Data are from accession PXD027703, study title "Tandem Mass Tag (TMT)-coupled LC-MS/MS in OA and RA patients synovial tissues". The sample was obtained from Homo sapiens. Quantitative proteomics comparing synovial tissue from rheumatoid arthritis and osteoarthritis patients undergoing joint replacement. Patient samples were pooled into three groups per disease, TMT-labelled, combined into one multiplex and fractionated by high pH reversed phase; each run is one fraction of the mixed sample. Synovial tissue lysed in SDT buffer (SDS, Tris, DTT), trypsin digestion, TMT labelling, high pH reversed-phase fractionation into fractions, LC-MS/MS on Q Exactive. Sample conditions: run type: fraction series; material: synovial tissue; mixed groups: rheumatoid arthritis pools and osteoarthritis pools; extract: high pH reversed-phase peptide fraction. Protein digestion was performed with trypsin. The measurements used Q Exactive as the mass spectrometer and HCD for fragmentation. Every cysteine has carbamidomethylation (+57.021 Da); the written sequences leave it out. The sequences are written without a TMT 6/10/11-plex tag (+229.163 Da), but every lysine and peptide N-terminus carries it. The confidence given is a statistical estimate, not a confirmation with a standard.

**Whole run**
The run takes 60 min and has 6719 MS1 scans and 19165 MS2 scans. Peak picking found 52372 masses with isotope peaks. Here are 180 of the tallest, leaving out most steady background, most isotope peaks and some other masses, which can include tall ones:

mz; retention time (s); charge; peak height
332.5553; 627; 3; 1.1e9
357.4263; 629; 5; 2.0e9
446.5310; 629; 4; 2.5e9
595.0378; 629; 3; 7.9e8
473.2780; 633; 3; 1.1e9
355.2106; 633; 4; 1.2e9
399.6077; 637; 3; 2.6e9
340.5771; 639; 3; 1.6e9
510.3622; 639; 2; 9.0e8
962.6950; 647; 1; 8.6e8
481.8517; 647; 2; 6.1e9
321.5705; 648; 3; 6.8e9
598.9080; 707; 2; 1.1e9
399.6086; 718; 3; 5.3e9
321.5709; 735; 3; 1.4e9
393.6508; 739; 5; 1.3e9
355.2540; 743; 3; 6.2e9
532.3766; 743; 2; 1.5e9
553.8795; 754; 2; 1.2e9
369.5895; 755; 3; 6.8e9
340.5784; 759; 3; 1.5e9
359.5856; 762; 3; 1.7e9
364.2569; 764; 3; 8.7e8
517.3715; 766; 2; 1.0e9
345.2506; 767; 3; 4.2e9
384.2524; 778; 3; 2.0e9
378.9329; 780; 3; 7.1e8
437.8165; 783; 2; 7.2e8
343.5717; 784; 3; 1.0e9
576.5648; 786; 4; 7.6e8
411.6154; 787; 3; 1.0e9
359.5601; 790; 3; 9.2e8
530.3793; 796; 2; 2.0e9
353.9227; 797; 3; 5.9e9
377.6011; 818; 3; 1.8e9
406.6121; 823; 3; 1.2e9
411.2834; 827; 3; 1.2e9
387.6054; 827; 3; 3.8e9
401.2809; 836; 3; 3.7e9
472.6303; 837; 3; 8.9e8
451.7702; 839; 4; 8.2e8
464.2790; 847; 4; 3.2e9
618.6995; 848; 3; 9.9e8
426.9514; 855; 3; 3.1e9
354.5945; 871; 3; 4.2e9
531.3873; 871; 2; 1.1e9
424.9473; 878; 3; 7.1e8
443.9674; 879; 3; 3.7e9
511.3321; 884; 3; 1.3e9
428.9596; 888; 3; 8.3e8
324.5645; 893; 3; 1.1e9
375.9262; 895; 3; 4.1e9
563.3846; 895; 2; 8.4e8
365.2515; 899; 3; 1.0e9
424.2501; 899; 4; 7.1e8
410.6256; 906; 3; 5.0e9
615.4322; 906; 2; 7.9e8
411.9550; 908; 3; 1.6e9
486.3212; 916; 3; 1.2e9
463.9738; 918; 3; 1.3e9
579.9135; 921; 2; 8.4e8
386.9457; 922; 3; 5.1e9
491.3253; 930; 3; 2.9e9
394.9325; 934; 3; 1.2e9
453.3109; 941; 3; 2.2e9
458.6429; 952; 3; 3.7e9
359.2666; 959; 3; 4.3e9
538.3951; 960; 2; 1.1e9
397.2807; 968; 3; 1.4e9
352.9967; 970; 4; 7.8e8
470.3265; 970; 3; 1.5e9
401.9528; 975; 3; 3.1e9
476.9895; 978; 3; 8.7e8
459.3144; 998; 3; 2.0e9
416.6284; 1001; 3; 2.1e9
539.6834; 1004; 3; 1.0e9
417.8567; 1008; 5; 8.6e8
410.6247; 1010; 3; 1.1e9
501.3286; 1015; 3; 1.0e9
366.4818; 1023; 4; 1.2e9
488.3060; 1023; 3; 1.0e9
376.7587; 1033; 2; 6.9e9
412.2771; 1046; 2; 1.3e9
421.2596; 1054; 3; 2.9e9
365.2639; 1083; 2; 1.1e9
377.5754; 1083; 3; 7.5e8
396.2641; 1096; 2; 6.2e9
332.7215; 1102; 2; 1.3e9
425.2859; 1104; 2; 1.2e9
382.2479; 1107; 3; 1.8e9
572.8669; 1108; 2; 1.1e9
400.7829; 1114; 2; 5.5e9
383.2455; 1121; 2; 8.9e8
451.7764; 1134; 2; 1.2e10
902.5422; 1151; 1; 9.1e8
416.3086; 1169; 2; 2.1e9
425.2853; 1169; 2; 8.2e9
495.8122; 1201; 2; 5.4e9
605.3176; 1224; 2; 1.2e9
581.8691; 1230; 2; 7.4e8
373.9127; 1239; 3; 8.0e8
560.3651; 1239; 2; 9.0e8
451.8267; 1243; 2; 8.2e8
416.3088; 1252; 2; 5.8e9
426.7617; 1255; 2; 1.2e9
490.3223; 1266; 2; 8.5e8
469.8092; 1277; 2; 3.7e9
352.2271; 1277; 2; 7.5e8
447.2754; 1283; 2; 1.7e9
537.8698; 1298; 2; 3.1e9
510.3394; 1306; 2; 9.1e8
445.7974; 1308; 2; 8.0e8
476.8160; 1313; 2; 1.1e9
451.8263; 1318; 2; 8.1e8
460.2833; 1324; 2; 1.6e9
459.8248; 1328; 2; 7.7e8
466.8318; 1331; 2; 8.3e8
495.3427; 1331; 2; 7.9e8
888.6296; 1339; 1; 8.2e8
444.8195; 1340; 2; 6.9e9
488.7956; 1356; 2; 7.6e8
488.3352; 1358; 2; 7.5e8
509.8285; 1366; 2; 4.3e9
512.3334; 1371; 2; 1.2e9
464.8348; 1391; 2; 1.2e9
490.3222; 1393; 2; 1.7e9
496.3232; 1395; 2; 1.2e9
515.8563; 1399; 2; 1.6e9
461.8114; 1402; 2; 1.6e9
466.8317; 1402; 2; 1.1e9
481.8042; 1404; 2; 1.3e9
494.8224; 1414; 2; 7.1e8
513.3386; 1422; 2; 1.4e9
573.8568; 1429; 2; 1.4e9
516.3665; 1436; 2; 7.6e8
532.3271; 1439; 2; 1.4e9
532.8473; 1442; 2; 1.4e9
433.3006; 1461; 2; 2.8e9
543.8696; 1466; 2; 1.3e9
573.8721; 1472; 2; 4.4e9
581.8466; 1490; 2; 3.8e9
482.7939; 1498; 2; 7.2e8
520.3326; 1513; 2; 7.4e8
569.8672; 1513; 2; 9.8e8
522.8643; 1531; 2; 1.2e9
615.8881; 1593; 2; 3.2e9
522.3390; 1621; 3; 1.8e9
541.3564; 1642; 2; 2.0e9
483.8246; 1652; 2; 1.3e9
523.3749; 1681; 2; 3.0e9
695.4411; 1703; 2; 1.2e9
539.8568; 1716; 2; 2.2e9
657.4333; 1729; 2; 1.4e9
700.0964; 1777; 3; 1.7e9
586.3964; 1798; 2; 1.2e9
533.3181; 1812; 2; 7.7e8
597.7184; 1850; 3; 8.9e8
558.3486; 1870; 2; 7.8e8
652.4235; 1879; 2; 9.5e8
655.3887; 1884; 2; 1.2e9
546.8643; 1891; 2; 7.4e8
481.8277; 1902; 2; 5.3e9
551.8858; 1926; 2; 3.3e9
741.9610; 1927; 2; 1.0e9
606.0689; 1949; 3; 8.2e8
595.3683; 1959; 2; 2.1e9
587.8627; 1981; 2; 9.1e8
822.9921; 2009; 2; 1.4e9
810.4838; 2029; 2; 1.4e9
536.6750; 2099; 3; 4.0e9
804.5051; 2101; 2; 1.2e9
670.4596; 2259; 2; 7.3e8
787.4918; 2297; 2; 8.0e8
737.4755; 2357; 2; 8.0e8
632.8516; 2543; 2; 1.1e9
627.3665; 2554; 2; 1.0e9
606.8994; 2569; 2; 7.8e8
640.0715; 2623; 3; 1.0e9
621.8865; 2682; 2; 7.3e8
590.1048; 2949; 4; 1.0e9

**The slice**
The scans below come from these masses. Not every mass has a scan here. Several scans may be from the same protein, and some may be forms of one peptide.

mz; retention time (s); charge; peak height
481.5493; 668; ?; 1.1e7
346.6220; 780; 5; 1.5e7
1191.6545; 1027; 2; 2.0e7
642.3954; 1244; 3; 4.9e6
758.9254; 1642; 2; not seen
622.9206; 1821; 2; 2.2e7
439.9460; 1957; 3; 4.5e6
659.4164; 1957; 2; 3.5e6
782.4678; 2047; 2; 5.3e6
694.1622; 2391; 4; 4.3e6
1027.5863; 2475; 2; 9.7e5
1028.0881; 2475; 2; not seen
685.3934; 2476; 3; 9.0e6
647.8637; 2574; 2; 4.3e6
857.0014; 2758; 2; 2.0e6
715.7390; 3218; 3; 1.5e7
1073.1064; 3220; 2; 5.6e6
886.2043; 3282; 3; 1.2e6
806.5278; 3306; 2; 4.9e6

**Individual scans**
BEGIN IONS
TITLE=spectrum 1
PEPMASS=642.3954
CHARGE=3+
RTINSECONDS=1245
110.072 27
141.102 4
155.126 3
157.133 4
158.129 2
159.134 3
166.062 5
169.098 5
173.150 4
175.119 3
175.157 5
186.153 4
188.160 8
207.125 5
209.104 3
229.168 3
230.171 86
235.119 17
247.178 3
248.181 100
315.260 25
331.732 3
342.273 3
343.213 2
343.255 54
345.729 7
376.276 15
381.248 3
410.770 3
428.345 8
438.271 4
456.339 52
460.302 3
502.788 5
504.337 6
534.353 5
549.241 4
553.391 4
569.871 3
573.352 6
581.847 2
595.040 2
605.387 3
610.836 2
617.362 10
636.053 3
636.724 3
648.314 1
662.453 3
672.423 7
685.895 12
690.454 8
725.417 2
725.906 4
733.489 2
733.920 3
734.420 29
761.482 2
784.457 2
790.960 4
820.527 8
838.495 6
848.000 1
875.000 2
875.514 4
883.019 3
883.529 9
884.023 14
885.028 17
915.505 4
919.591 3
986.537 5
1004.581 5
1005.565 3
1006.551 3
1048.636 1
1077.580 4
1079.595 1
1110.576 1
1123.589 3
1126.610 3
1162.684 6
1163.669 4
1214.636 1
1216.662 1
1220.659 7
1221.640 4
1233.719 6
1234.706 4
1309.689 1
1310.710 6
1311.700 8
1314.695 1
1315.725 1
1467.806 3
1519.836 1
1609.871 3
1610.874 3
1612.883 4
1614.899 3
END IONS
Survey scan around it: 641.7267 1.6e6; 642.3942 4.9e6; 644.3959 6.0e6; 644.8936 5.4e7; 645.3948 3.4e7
Ion assignments: -
Leading candidate: unidentified

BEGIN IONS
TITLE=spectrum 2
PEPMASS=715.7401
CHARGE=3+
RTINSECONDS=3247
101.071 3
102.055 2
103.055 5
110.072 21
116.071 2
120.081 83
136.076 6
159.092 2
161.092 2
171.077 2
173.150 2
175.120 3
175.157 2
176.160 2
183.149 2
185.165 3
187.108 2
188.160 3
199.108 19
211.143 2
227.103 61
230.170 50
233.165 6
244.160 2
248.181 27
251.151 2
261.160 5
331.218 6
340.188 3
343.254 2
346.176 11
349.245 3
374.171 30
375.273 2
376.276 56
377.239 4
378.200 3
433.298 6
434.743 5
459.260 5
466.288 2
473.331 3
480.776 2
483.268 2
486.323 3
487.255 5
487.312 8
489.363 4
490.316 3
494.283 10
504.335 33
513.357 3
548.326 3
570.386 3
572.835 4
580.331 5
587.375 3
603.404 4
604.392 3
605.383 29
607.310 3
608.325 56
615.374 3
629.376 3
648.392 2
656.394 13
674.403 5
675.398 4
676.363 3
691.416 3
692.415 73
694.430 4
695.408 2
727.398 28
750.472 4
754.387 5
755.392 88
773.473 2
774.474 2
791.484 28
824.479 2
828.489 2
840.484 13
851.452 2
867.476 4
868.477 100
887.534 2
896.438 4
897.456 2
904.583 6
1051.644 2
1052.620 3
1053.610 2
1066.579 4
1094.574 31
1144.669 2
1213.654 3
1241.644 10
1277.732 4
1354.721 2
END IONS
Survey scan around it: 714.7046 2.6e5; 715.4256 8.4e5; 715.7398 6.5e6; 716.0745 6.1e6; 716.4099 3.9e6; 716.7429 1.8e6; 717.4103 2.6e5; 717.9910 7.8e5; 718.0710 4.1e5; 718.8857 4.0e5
Ion assignments:
* 868.477 = b5+
* 755.392 = b4+
* 120.081 = immonium F
* 692.415 = y4+
* 227.103 = int(PE)
* 376.276 = y1+
* 608.325 = b3+
* 230.170 = tag ion
* 504.335 = y2+
* 1094.574 = b7+
* 374.171 = int(PEF)
* 605.383 = y3+
* 727.398 = a4+
* 791.484 = y5+
* 199.108 = int(PE-CO)
* 840.484 = a5+
* 494.283 = b2+
* 1241.644 = b8+
* 487.312 = y2-NH3+
* 233.165 = int(FL-CO)
* 331.218 = b1+
* 136.076 = immonium Y
* 674.403 = y4-H2O+
* 487.255 = int(FLPE)
* 580.331 = a3+
* 261.160 = int(FL)
* 1066.579 = a7+
* 1277.732 = y9+
* 1213.654 = a8+
* 101.071 = immonium Q
* 340.188 = int(LPE)
* 486.323 = y2-H2O+
* 587.375 = y3-H2O+
* 187.108 = int(VS)
* 1051.644 = y7+
* 851.452 = b5-NH3+
* 887.534 = y6-NH3+
* 183.149 = int(LP-CO)
* 244.160 = y2-NH3++
* 466.288 = a2+
* 1354.721 = b9+
* 773.473 = y5-H2O+
* 211.143 = int(LP)
* 102.055 = immonium E
Leading candidate: TYNFLPEFLVSTQK
Estimated confidence: near certain
Protein: Leukocyte elastase inhibitor (SERPINB1, P30740)

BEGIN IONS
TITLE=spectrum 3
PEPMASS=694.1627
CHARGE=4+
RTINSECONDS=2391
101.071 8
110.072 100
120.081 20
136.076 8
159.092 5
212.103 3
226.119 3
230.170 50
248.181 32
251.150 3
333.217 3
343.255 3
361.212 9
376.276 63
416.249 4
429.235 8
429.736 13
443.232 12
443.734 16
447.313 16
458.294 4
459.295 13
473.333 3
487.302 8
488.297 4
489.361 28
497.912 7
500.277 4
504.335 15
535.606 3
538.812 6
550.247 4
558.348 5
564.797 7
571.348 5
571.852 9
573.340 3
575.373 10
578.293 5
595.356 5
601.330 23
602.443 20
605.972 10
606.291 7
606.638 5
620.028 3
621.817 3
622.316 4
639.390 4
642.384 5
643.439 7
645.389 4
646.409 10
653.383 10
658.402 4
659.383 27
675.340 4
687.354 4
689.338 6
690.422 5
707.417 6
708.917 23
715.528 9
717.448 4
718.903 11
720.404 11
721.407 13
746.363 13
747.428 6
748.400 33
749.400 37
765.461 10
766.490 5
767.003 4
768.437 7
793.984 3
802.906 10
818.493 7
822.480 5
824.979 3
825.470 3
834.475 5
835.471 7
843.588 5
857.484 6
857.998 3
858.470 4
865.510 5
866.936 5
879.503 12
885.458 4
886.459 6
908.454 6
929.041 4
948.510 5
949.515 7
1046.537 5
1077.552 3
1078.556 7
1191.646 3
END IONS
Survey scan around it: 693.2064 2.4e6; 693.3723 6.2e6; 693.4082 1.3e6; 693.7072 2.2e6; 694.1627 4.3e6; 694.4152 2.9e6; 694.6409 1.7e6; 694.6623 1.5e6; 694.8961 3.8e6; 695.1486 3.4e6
Ion assignments:
* 376.276 = y1+
* 230.170 = tag ion
* 659.383 = b7++
* 708.917 = b8++
* 447.313 = y2+
* 879.503 = b12++
* 646.409 = y4+
* 765.461 = b9++
* 575.373 = y3+
* 101.071 = immonium Q
* 136.076 = immonium Y
* 818.493 = y6+
* 538.812 = b5++
* 822.480 = b11++
* 595.356 = b6++
* 558.348 = y3-NH3+
* 717.448 = y5+
* 929.041 = b13++
Leading candidate: DKYPNLQVIGGNVVTAAQAK
Estimated confidence: near certain
Protein: Inosine-5'-monophosphate dehydrogenase 2 (IMPDH2, P12268)
Probably mixed in: MPLATSTDHGHNLQTVQLLIK [z=4] - y2+ 489.361, b3+ 571.348, y3+ 602.443, b4+ 642.384, y4+ 715.528, y5+ 843.588, b8+ 1046.537

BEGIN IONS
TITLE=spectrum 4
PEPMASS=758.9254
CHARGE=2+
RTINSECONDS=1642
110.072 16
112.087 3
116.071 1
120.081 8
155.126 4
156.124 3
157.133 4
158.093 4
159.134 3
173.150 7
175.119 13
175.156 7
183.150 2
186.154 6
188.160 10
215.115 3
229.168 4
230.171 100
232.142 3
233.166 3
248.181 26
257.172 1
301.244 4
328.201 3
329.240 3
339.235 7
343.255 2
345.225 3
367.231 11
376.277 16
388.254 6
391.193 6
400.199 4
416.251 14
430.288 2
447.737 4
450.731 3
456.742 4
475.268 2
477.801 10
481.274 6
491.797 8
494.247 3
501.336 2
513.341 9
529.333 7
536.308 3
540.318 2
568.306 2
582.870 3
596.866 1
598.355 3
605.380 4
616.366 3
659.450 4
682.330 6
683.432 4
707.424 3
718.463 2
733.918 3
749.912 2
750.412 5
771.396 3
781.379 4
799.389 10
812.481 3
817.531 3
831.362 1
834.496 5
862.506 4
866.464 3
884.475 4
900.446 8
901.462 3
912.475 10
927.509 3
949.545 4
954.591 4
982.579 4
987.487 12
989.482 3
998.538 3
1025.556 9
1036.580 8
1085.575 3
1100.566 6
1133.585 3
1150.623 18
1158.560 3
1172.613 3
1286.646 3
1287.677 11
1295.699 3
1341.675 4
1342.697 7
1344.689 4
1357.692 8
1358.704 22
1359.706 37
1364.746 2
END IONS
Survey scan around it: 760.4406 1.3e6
Ion assignments:
* 230.171 = tag ion
* 1150.623 = y11+
* 110.072 = immonium H
* 175.119 = y1+
* 367.231 = b1+
* 799.389 = b6+
* 912.475 = b7+
* 1025.556 = b8+
* 1036.580 = y10+
* 120.081 = immonium F
* 339.235 = a1+
* 391.193 = b6-H2O++
* 481.274 = b2+
* 750.412 = prec-NH3++
* 158.093 = y1-NH3+
* 400.199 = b6++
* 781.379 = b6-H2O+
* 456.742 = b7++
* 884.475 = a7+
* 605.380 = y5+
* 447.737 = b7-H2O++
* 949.545 = y9+
* 862.506 = y8+
* 1133.585 = y11-NH3+
* 345.225 = y3+
* 232.142 = y2+
* 771.396 = a6+
* 215.115 = y2-NH3+
* 1172.613 = b9+
* 328.201 = y3-NH3+
* 112.087 = immonium R-NH3
* 568.306 = b3+
* 749.912 = prec-H2O++
* 718.463 = y6+
* 540.318 = a3+
Leading candidate: HNSSGSILFLGR
Estimated confidence: near certain
Protein: Leukocyte elastase inhibitor (SERPINB1, P30740)

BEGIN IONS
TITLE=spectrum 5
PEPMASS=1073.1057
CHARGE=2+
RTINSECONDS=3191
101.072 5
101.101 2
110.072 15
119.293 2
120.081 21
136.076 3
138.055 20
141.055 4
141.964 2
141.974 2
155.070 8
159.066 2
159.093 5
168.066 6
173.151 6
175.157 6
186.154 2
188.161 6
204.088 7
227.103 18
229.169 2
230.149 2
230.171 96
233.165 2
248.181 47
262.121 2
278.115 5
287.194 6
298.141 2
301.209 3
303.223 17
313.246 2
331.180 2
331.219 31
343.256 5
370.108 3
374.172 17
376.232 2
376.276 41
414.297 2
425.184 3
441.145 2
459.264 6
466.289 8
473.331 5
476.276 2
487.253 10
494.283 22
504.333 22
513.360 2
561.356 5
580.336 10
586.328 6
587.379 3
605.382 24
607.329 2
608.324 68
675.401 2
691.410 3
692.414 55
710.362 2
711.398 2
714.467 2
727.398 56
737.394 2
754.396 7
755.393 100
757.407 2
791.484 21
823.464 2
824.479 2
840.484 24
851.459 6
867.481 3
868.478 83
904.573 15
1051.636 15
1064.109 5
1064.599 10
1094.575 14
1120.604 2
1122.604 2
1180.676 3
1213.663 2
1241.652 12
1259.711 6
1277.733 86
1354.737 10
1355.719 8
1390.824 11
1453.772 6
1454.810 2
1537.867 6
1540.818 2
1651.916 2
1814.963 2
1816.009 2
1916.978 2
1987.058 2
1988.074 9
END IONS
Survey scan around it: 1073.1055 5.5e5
Same neutral mass as scan 2, in a different charge state. Shared peaks include that scan's b9+, y1+, y2+, y3+, y4+, y5+, y7+ and y9+.
Ion assignments:
* 755.393 = b4+
* 230.171 = tag ion
* 1277.733 = y9+
* 868.478 = b5+
* 608.324 = b3+
* 727.398 = a4+
* 692.414 = y4+
* 376.276 = y1+
* 331.219 = b1+
* 840.484 = a5+
* 605.382 = y3+
* 494.283 = b2+
* 504.333 = y2+
* 791.484 = y5+
* 120.081 = immonium F
* 227.103 = int(PE)
* 374.172 = int(PEF)
* 303.223 = a1+
* 1051.636 = y7+
* 904.573 = y6+
* 1094.575 = b7+
* 1241.652 = b8+
* 1390.824 = y10+
* 487.253 = int(FLPE)
* 580.336 = a3+
* 1064.599 = prec-NH3++
* 1354.737 = b9+
* 466.289 = a2+
* 851.459 = b5-NH3+
* 1259.711 = y9-H2O+
* 1537.867 = y11+
* 586.328 = int(PEFLV)
* 1064.109 = prec-H2O++
* 101.072 = immonium Q
* 278.115 = int(YN)
* 136.076 = immonium Y
* 587.379 = y3-H2O+
* 1180.676 = y8+
* 425.184 = int(YNF)
* 1540.818 = b11+
* 476.276 = b2-H2O+
* 262.121 = int(NF)
* 1651.916 = y12+
Leading candidate: TYNFLPEFLVSTQK
Estimated confidence: near certain
Protein: Leukocyte elastase inhibitor (SERPINB1, P30740)

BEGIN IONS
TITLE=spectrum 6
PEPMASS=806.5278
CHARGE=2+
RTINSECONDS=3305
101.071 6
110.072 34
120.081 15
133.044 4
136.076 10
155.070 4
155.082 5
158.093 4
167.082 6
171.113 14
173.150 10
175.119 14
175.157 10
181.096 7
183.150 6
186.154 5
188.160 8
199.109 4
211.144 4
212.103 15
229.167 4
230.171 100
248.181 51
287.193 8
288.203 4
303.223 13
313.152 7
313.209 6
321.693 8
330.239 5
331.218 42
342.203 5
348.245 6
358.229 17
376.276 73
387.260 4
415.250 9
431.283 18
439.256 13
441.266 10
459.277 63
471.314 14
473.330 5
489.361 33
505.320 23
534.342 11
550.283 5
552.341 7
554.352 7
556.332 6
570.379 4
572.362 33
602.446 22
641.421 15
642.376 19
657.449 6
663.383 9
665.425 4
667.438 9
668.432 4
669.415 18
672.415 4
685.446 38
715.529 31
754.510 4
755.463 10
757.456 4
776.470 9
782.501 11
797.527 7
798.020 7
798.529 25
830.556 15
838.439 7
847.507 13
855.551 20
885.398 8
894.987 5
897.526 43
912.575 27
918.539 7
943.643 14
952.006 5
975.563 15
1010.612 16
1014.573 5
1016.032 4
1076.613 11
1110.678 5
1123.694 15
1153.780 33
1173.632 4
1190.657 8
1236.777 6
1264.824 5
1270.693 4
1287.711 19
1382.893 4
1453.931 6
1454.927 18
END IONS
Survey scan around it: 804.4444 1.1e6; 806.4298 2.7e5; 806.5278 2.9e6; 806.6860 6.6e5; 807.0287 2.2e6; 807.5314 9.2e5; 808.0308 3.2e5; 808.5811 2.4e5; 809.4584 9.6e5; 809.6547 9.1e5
Ion assignments:
* 230.171 = tag ion
* 376.276 = y1+
* 459.277 = b2+
* 897.526 = b6+
* 331.218 = b1+
* 489.361 = y2+
* 1153.780 = y8+
* 715.529 = y4+
* 602.446 = y3+
* 669.415 = b4+
* 431.283 = a2+
* 1010.612 = b7+
* 1123.694 = b8+
* 830.556 = y5+
* 641.421 = y9++
* 943.643 = y6+
* 439.256 = int(PILD)
* 303.223 = a1+
* 782.501 = b5+
* 441.266 = b2-H2O+
* 798.020 = prec-NH3++
* 797.527 = prec-H2O++
* 552.341 = int(PILDI)
* 556.332 = b3+
* 101.071 = immonium Q
* 1236.777 = b9+
* 342.203 = int(ILD)
* 665.425 = int(PILDIL)
Leading candidate: TQPILDILLK
Estimated confidence: near certain
Protein: Calcium-binding protein 39 (CAB39, Q9Y376)

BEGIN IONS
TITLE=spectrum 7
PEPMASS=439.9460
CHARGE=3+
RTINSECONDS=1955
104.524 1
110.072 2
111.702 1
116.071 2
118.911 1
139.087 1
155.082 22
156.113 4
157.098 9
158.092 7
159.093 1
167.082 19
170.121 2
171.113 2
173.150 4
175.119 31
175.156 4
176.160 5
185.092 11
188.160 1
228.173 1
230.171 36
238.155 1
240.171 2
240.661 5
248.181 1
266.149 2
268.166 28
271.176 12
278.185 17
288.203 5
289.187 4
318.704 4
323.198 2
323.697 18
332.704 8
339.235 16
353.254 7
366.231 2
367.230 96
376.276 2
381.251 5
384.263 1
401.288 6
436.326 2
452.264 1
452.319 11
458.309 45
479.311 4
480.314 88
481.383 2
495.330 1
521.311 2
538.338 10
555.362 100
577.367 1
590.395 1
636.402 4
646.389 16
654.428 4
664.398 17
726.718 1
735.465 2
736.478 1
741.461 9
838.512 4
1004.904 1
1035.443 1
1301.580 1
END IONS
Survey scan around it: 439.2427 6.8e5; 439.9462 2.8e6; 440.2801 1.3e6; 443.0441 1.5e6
Ion assignments:
* 555.362 = y5+
* 367.230 = b1+
* 480.314 = b2+
* 458.309 = y4+
* 230.171 = tag ion
* 175.119 = y1+
* 268.166 = int(PGL)
* 155.082 = int(PG)
* 167.082 = int(PS-H2O)
* 323.697 = b4-H2O++
* 664.398 = b4+
* 278.185 = y5++
* 646.389 = b4-H2O+
* 339.235 = a1+
* 271.176 = y2-NH3+
* 452.319 = a2+
* 185.092 = int(PS)
* 538.338 = y5-NH3+
* 741.461 = y7+
* 157.098 = int(PS-CO)
* 332.704 = b4++
* 158.092 = y1-NH3+
* 401.288 = y3+
* 288.203 = y2+
* 381.251 = int(PGLL)
* 240.661 = b2++
* 636.402 = a4+
* 289.187 = b3++
* 838.512 = y8+
* 654.428 = y6+
* 110.072 = immonium H
* 171.113 = int(GL)
* 577.367 = b3+
* 384.263 = y3-NH3+
Leading candidate: HLPSVPGLLR
Estimated confidence: near certain
Protein: Amine oxidase [flavin-containing] B (MAOB, P27338)

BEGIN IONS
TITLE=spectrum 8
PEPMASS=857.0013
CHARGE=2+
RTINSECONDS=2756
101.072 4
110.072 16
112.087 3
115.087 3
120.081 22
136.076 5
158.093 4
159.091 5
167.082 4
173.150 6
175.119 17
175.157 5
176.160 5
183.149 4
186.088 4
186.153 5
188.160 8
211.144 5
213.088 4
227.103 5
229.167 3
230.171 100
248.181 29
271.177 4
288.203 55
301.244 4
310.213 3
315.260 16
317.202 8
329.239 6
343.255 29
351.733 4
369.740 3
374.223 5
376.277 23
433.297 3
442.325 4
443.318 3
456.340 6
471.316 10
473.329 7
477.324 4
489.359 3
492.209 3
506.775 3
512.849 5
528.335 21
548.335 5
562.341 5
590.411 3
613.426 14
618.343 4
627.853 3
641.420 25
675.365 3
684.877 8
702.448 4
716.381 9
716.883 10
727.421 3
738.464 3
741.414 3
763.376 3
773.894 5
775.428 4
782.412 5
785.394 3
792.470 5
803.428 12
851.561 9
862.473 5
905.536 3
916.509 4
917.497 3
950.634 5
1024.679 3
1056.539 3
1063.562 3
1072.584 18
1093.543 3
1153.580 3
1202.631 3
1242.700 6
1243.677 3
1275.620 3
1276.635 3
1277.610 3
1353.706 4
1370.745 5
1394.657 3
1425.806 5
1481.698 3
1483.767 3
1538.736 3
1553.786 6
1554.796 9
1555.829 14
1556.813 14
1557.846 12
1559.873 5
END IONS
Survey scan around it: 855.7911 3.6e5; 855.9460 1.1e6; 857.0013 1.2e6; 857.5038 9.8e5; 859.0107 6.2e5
Ion assignments:
* 230.171 = tag ion
* 288.203 = y2+
* 343.255 = b1+
* 641.420 = b4+
* 528.335 = b3+
* 1072.584 = y10+
* 175.119 = y1+
* 315.260 = a1+
* 613.426 = a4+
* 471.316 = b2+
* 851.561 = b6+
* 1242.700 = y12+
* 950.634 = b7+
* 1425.806 = b12+
* 1370.745 = y13+
* 271.177 = y2-NH3+
* 101.072 = immonium Q
* 1353.706 = y13-NH3+
* 158.093 = y1-NH3+
* 112.087 = immonium R-NH3
* 763.376 = y7+
* 443.318 = a2+
* 738.464 = b5+
* 310.213 = int(PIV)
Leading candidate: LQGLPIVAGTMDIR
Estimated confidence: near certain
Protein: RNA-binding protein 12 (RBM12, Q9NTZ6)

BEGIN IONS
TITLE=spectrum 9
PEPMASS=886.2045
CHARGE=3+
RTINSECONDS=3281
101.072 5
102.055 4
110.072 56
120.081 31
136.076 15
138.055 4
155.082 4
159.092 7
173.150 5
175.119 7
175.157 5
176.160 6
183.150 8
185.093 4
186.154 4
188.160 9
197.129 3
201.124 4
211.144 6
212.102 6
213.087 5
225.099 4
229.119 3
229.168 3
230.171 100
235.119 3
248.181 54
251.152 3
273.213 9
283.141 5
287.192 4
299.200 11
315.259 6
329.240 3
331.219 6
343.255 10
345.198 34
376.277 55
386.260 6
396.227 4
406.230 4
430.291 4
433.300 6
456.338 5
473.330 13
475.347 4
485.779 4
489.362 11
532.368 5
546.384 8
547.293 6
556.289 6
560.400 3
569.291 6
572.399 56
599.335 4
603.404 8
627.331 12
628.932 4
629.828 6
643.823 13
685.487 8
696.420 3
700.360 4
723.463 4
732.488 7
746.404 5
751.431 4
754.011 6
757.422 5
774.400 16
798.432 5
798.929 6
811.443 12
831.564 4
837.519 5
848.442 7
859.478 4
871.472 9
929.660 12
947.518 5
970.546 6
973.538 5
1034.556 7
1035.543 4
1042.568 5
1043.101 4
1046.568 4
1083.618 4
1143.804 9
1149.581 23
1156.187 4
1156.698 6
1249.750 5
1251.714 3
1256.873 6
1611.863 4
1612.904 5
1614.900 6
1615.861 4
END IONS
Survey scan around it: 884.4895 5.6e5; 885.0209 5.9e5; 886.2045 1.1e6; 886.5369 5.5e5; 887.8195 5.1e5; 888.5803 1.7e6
Ion assignments:
* 230.171 = tag ion
* 110.072 = immonium H
* 572.399 = y3+
* 376.277 = y1+
* 345.198 = b1+
* 120.081 = immonium F
* 1149.581 = b8+
* 774.400 = b5+
* 643.823 = b9++
* 929.660 = y4+
* 627.331 = b4+
* 1143.804 = y6+
* 685.487 = y8++
* 1034.556 = b7+
* 1256.873 = y7+
* 754.011 = y9++
* 798.929 = b12-NH3++
* 556.289 = b3+
* 283.141 = int(PNA)
* 798.432 = b12-H2O++
* 746.404 = a5+
* 700.360 = b10++
* 628.932 = y7++
* 599.335 = a4+
* 475.347 = y2+
Leading candidate: DPNAFLFDHLLTLKPVK picked at isotope +1
Estimated confidence: near certain
Protein: Eukaryotic translation initiation factor 3 subunit M (EIF3M, Q7L2H7)

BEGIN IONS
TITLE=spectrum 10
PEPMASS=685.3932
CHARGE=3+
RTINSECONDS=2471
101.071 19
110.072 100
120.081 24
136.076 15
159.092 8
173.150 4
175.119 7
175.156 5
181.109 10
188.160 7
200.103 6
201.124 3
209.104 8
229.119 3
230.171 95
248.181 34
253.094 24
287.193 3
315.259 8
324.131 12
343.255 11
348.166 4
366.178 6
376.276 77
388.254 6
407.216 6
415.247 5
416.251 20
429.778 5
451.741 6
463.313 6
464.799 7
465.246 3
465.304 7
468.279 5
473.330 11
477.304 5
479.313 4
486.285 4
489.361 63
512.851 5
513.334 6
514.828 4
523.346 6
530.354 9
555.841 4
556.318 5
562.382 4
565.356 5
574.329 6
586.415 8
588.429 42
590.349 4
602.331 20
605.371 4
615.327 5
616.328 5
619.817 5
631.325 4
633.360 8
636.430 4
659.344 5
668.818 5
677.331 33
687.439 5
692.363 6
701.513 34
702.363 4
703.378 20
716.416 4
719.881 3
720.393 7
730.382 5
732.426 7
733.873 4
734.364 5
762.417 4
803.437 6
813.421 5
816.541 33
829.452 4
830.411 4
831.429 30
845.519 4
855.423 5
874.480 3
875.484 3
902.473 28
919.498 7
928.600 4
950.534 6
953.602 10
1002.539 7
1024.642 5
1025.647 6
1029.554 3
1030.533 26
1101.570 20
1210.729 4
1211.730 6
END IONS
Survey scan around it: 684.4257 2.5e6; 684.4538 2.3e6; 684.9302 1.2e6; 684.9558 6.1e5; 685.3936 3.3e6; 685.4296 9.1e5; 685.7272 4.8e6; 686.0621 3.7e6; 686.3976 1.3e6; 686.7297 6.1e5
Ion assignments:
* 110.072 = immonium H
* 230.171 = tag ion
* 376.276 = y1+
* 489.361 = y2+
* 588.429 = y3+
* 701.513 = y4+
* 677.331 = b9++
* 816.541 = y5+
* 831.429 = b4+
* 902.473 = b5+
* 1030.533 = b6+
* 253.094 = int(HD)
* 602.331 = b2+
* 1101.570 = b7+
* 416.251 = b1+
* 703.378 = b3+
* 101.071 = immonium Q
* 324.131 = int(AHD)
* 953.602 = y6+
* 181.109 = int(AH-CO)
* 159.092 = immonium W
* 209.104 = int(AH)
* 1002.539 = a6+
* 200.103 = int(QA)
* 1025.647 = y7+ isotope
* 803.437 = a4+
* 388.254 = a1+
* 366.178 = int(HDL)
* 668.818 = b9-NH3++
* 1024.642 = y7+
* 477.304 = y6++
* 813.421 = b4-H2O+
* 619.817 = b8++
* 733.873 = b10++
* 201.124 = int(DL-CO)
* 875.484 = a5+ isotope
* 874.480 = a5+
* 465.246 = int(HDLV)
* 229.119 = int(DL)
Leading candidate: WWTQAQAHDLVIK
Estimated confidence: near certain
Protein: Apolipoprotein L1 (APOL1, O14791)
Probably mixed in: GQAFVIFK [z=2] - b3+ 486.285, y2+ 523.346, b4+ 633.360, y3+ 636.430, b5+ 732.426

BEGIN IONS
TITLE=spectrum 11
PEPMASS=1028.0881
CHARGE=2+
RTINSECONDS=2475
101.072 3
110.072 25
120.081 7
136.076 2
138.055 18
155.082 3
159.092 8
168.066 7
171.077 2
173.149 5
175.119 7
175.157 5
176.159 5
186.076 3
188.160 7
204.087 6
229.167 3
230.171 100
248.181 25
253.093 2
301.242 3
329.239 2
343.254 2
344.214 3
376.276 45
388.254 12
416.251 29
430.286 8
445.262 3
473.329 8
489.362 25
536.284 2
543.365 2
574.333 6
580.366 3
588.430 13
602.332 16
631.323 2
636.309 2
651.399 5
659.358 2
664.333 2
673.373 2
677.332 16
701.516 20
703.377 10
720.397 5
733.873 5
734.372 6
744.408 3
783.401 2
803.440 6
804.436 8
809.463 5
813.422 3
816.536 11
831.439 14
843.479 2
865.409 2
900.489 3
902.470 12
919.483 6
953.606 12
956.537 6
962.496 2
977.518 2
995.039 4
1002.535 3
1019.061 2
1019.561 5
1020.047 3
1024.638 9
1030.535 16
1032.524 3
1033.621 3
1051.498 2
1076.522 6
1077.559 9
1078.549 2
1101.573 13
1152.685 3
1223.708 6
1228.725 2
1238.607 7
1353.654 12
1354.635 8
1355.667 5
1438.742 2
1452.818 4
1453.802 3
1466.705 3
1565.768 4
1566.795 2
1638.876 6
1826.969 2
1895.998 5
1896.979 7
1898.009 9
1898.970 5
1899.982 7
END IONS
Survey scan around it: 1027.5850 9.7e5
Ion assignments:
* 230.171 = tag ion
* 376.276 = y1+
* 416.251 = b1+
* 489.362 = y2+
* 110.072 = immonium H
* 701.516 = y4+
* 602.332 = b2+
* 1030.535 = b6+
* 677.332 = b9++
* 831.439 = b4+
* 588.430 = y3+
* 1101.573 = b7+
* 902.470 = b5+
* 1353.654 = b9+
* 953.606 = y6+
* 388.254 = a1+
* 816.536 = y5+
* 703.377 = b3+
* 1024.638 = y7+
* 159.092 = immonium W
* 804.436 = a4+ isotope
* 803.440 = a4+
* 574.333 = a2+
* 734.372 = b10++ isotope
* 1019.561 = prec-NH3++ isotope
* 733.873 = b10++
* 1452.818 = y11+
* 101.072 = immonium Q
* 1002.535 = a6+
* 1152.685 = y8+
* 813.422 = b4-H2O+
* 253.093 = int(HD)
* 1019.061 = prec-NH3++
* 783.401 = b11++
Leading candidate: WWTQAQAHDLVIK picked at isotope +1
Estimated confidence: near certain
Protein: Apolipoprotein L1 (APOL1, O14791)

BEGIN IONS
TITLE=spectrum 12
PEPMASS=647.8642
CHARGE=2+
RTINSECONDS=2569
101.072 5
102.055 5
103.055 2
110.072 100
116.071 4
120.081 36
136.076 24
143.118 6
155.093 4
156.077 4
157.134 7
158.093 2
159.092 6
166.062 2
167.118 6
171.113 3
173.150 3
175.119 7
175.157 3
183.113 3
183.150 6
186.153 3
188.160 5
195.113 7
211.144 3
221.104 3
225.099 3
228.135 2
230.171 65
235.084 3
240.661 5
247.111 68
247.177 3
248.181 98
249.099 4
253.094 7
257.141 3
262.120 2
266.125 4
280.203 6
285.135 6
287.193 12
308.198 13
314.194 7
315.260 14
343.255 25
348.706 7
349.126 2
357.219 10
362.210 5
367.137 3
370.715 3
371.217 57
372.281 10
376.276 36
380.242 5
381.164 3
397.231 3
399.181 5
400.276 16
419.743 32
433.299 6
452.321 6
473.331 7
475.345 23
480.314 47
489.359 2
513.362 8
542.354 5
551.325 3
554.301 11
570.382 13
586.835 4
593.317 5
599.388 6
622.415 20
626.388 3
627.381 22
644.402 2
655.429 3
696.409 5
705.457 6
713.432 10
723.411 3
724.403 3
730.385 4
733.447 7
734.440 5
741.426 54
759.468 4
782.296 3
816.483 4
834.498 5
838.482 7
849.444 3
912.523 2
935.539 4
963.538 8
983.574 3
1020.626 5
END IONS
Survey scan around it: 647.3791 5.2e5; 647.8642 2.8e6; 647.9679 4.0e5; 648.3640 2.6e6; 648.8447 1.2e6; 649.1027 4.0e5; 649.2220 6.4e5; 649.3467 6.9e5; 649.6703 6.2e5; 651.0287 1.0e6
Ion assignments:
* 110.072 = immonium H
* 247.111 = y2+
* 230.171 = tag ion
* 371.217 = b4++
* 741.426 = b4+
* 480.314 = b2+
* 120.081 = immonium F
* 419.743 = b5++
* 343.255 = b1+
* 627.381 = b3+
* 315.260 = a1+
* 308.198 = int(PPL)
* 554.301 = y5+
* 713.432 = a4+
* 838.482 = b5+
* 195.113 = int(PP)
* 599.388 = a3+
* 452.321 = a2+
* 167.118 = int(PP-CO)
* 285.135 = int(HF)
* 183.150 = int(PL-CO)
* 399.181 = int(HFN)
* 362.210 = b4-H2O++
* 935.539 = b6+
* 257.141 = int(HF-CO)
* 723.411 = b4-H2O+
* 724.403 = b4-NH3+
* 211.144 = int(PL)
* 262.120 = int(FN)
Leading candidate: IHFNPPLPM
Estimated confidence: near certain
Protein: Amine oxidase [flavin-containing] B (MAOB, P27338)

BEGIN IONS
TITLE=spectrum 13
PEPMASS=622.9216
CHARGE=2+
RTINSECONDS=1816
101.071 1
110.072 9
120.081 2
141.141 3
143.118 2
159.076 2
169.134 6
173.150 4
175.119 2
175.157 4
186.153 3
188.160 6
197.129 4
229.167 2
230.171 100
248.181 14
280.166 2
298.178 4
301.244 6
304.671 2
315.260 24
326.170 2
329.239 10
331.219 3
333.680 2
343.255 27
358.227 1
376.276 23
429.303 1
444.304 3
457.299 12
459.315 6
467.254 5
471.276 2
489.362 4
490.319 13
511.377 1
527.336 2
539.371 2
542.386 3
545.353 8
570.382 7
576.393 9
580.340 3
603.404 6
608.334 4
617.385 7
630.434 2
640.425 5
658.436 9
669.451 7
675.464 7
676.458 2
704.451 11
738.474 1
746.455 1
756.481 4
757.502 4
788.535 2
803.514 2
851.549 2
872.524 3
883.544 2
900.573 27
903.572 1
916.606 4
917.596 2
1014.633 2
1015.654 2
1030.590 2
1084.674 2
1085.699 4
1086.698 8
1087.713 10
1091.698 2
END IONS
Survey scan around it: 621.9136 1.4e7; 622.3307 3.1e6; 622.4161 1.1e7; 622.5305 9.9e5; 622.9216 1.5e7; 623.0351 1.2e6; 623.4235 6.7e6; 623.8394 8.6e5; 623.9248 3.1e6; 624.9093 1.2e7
Ion assignments:
* 230.171 = tag ion
* 376.276 = y1+
* 457.299 = b2+
* 329.239 = b1+
* 576.393 = y3+
* 658.436 = y4-NH3+
* 675.464 = y4+
* 570.382 = b3+
* 669.451 = b4+
* 301.244 = a1+
* 916.606 = y6+
* 756.481 = b5+
* 489.362 = y2+
* 542.386 = a3+
* 851.549 = b6-H2O+
* 429.303 = a2+
* 101.071 = immonium Q
* 738.474 = b5-H2O+
Leading candidate: VQIVSIK
Estimated confidence: near certain
Protein: Guanine nucleotide-binding protein subunit alpha-13 (GNA13, Q14344)

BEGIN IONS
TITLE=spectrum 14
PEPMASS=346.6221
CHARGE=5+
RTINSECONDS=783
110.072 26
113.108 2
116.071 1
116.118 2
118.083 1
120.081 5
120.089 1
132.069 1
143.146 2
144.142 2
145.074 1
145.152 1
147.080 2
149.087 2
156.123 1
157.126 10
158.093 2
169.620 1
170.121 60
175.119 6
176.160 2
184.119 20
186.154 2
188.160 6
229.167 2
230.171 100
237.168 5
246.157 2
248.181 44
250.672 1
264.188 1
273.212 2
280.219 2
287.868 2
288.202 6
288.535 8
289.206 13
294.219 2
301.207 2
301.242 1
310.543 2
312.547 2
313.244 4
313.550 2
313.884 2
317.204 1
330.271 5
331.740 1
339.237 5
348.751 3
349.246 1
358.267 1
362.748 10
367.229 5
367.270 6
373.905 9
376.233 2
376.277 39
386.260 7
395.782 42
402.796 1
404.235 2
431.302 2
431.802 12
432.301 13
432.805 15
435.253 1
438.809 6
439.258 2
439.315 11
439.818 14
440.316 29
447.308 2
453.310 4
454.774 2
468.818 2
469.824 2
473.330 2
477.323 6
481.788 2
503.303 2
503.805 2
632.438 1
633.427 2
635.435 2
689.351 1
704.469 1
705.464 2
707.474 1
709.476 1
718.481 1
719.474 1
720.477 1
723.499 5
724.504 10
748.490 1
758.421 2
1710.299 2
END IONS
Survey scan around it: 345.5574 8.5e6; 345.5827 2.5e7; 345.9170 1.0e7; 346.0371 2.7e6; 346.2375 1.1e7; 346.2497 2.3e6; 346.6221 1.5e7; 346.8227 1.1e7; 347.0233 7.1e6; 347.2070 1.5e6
Ion assignments: -
Leading candidate: none found

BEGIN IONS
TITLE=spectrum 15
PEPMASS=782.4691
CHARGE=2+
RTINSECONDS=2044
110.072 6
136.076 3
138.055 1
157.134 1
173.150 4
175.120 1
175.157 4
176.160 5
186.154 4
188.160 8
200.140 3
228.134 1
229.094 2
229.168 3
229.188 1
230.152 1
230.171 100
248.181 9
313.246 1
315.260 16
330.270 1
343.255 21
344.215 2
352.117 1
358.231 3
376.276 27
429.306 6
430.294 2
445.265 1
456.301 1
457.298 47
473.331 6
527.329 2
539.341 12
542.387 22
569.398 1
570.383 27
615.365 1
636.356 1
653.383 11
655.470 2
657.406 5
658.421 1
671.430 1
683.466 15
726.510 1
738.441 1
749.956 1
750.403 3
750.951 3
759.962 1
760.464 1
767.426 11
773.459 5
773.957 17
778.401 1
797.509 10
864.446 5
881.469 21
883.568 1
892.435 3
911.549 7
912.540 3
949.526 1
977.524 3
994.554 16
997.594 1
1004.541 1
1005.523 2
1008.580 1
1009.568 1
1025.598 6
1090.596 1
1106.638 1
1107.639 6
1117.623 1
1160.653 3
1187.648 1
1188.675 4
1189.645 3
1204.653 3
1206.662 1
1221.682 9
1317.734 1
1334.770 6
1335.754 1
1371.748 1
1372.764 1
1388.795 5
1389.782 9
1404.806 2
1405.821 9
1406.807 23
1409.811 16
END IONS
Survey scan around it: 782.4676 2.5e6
Ion assignments:
* 230.171 = tag ion
* 457.298 = b2+
* 376.276 = y1+
* 570.383 = b3+
* 542.387 = a3+
* 881.469 = y5+
* 343.255 = b1+
* 773.957 = prec-NH3++
* 315.260 = a1+
* 994.554 = y6+
* 683.466 = b4+
* 539.341 = y2+
* 767.426 = y4+
* 653.383 = y3+
* 797.509 = b5+
* 1221.682 = y8+
* 911.549 = b6+
* 1025.598 = b7+
* 429.306 = a2+
* 1107.639 = y7+
* 773.459 = prec-H2O++
* 864.446 = y5-NH3+
* 977.524 = y6-NH3+
* 136.076 = immonium Y
* 1204.653 = y8-NH3+
* 750.403 = y4-NH3+
* 200.140 = int(NI-CO)
* 229.094 = int(NN)
* 655.470 = a4+
* 228.134 = int(NI)
* 636.356 = y3-NH3+
Leading candidate: LNILNNNYK
Estimated confidence: near certain
Protein: Apolipoprotein L1 (APOL1, O14791)

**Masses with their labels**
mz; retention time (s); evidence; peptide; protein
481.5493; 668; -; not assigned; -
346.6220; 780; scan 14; not assigned; -
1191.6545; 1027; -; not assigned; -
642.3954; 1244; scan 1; not assigned; -
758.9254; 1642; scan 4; HNSSGSILFLGR; SERPINB1
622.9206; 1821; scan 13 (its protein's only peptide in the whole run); VQIVSIK; GNA13 (rests on one peptide)
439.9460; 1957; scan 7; HLPSVPGLLR; MAOB
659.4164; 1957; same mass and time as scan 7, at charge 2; HLPSVPGLLR; MAOB
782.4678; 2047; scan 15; LNILNNNYK; APOL1
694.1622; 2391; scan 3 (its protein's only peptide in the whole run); DKYPNLQVIGGNVVTAAQAK; IMPDH2 (rests on one peptide)
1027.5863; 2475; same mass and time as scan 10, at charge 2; WWTQAQAHDLVIK; APOL1
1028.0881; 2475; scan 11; WWTQAQAHDLVIK picked at isotope +1; APOL1
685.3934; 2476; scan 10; WWTQAQAHDLVIK; APOL1
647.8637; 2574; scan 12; IHFNPPLPM; MAOB
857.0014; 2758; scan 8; LQGLPIVAGTMDIR; RBM12
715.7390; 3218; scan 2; TYNFLPEFLVSTQK; SERPINB1
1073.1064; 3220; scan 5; TYNFLPEFLVSTQK; SERPINB1
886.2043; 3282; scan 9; DPNAFLFDHLLTLKPVK picked at isotope +1; EIF3M
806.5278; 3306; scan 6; TQPILDILLK; CAB39

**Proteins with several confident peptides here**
- Scans 2, 4 and 5: 2 peptides of Leukocyte elastase inhibitor (SERPINB1, P30740). These scans cover residues 97-110 and 364-375 of its 379 residues.
- Scans 7 and 12: 2 peptides of Amine oxidase [flavin-containing] B (MAOB, P27338). These scans cover residues 272-280 and 485-494 of its 520 residues.
- Scans 10, 11 and 15: 2 peptides of Apolipoprotein L1 (APOL1, O14791). These scans cover residues 234-246 and 382-390 of its 398 residues.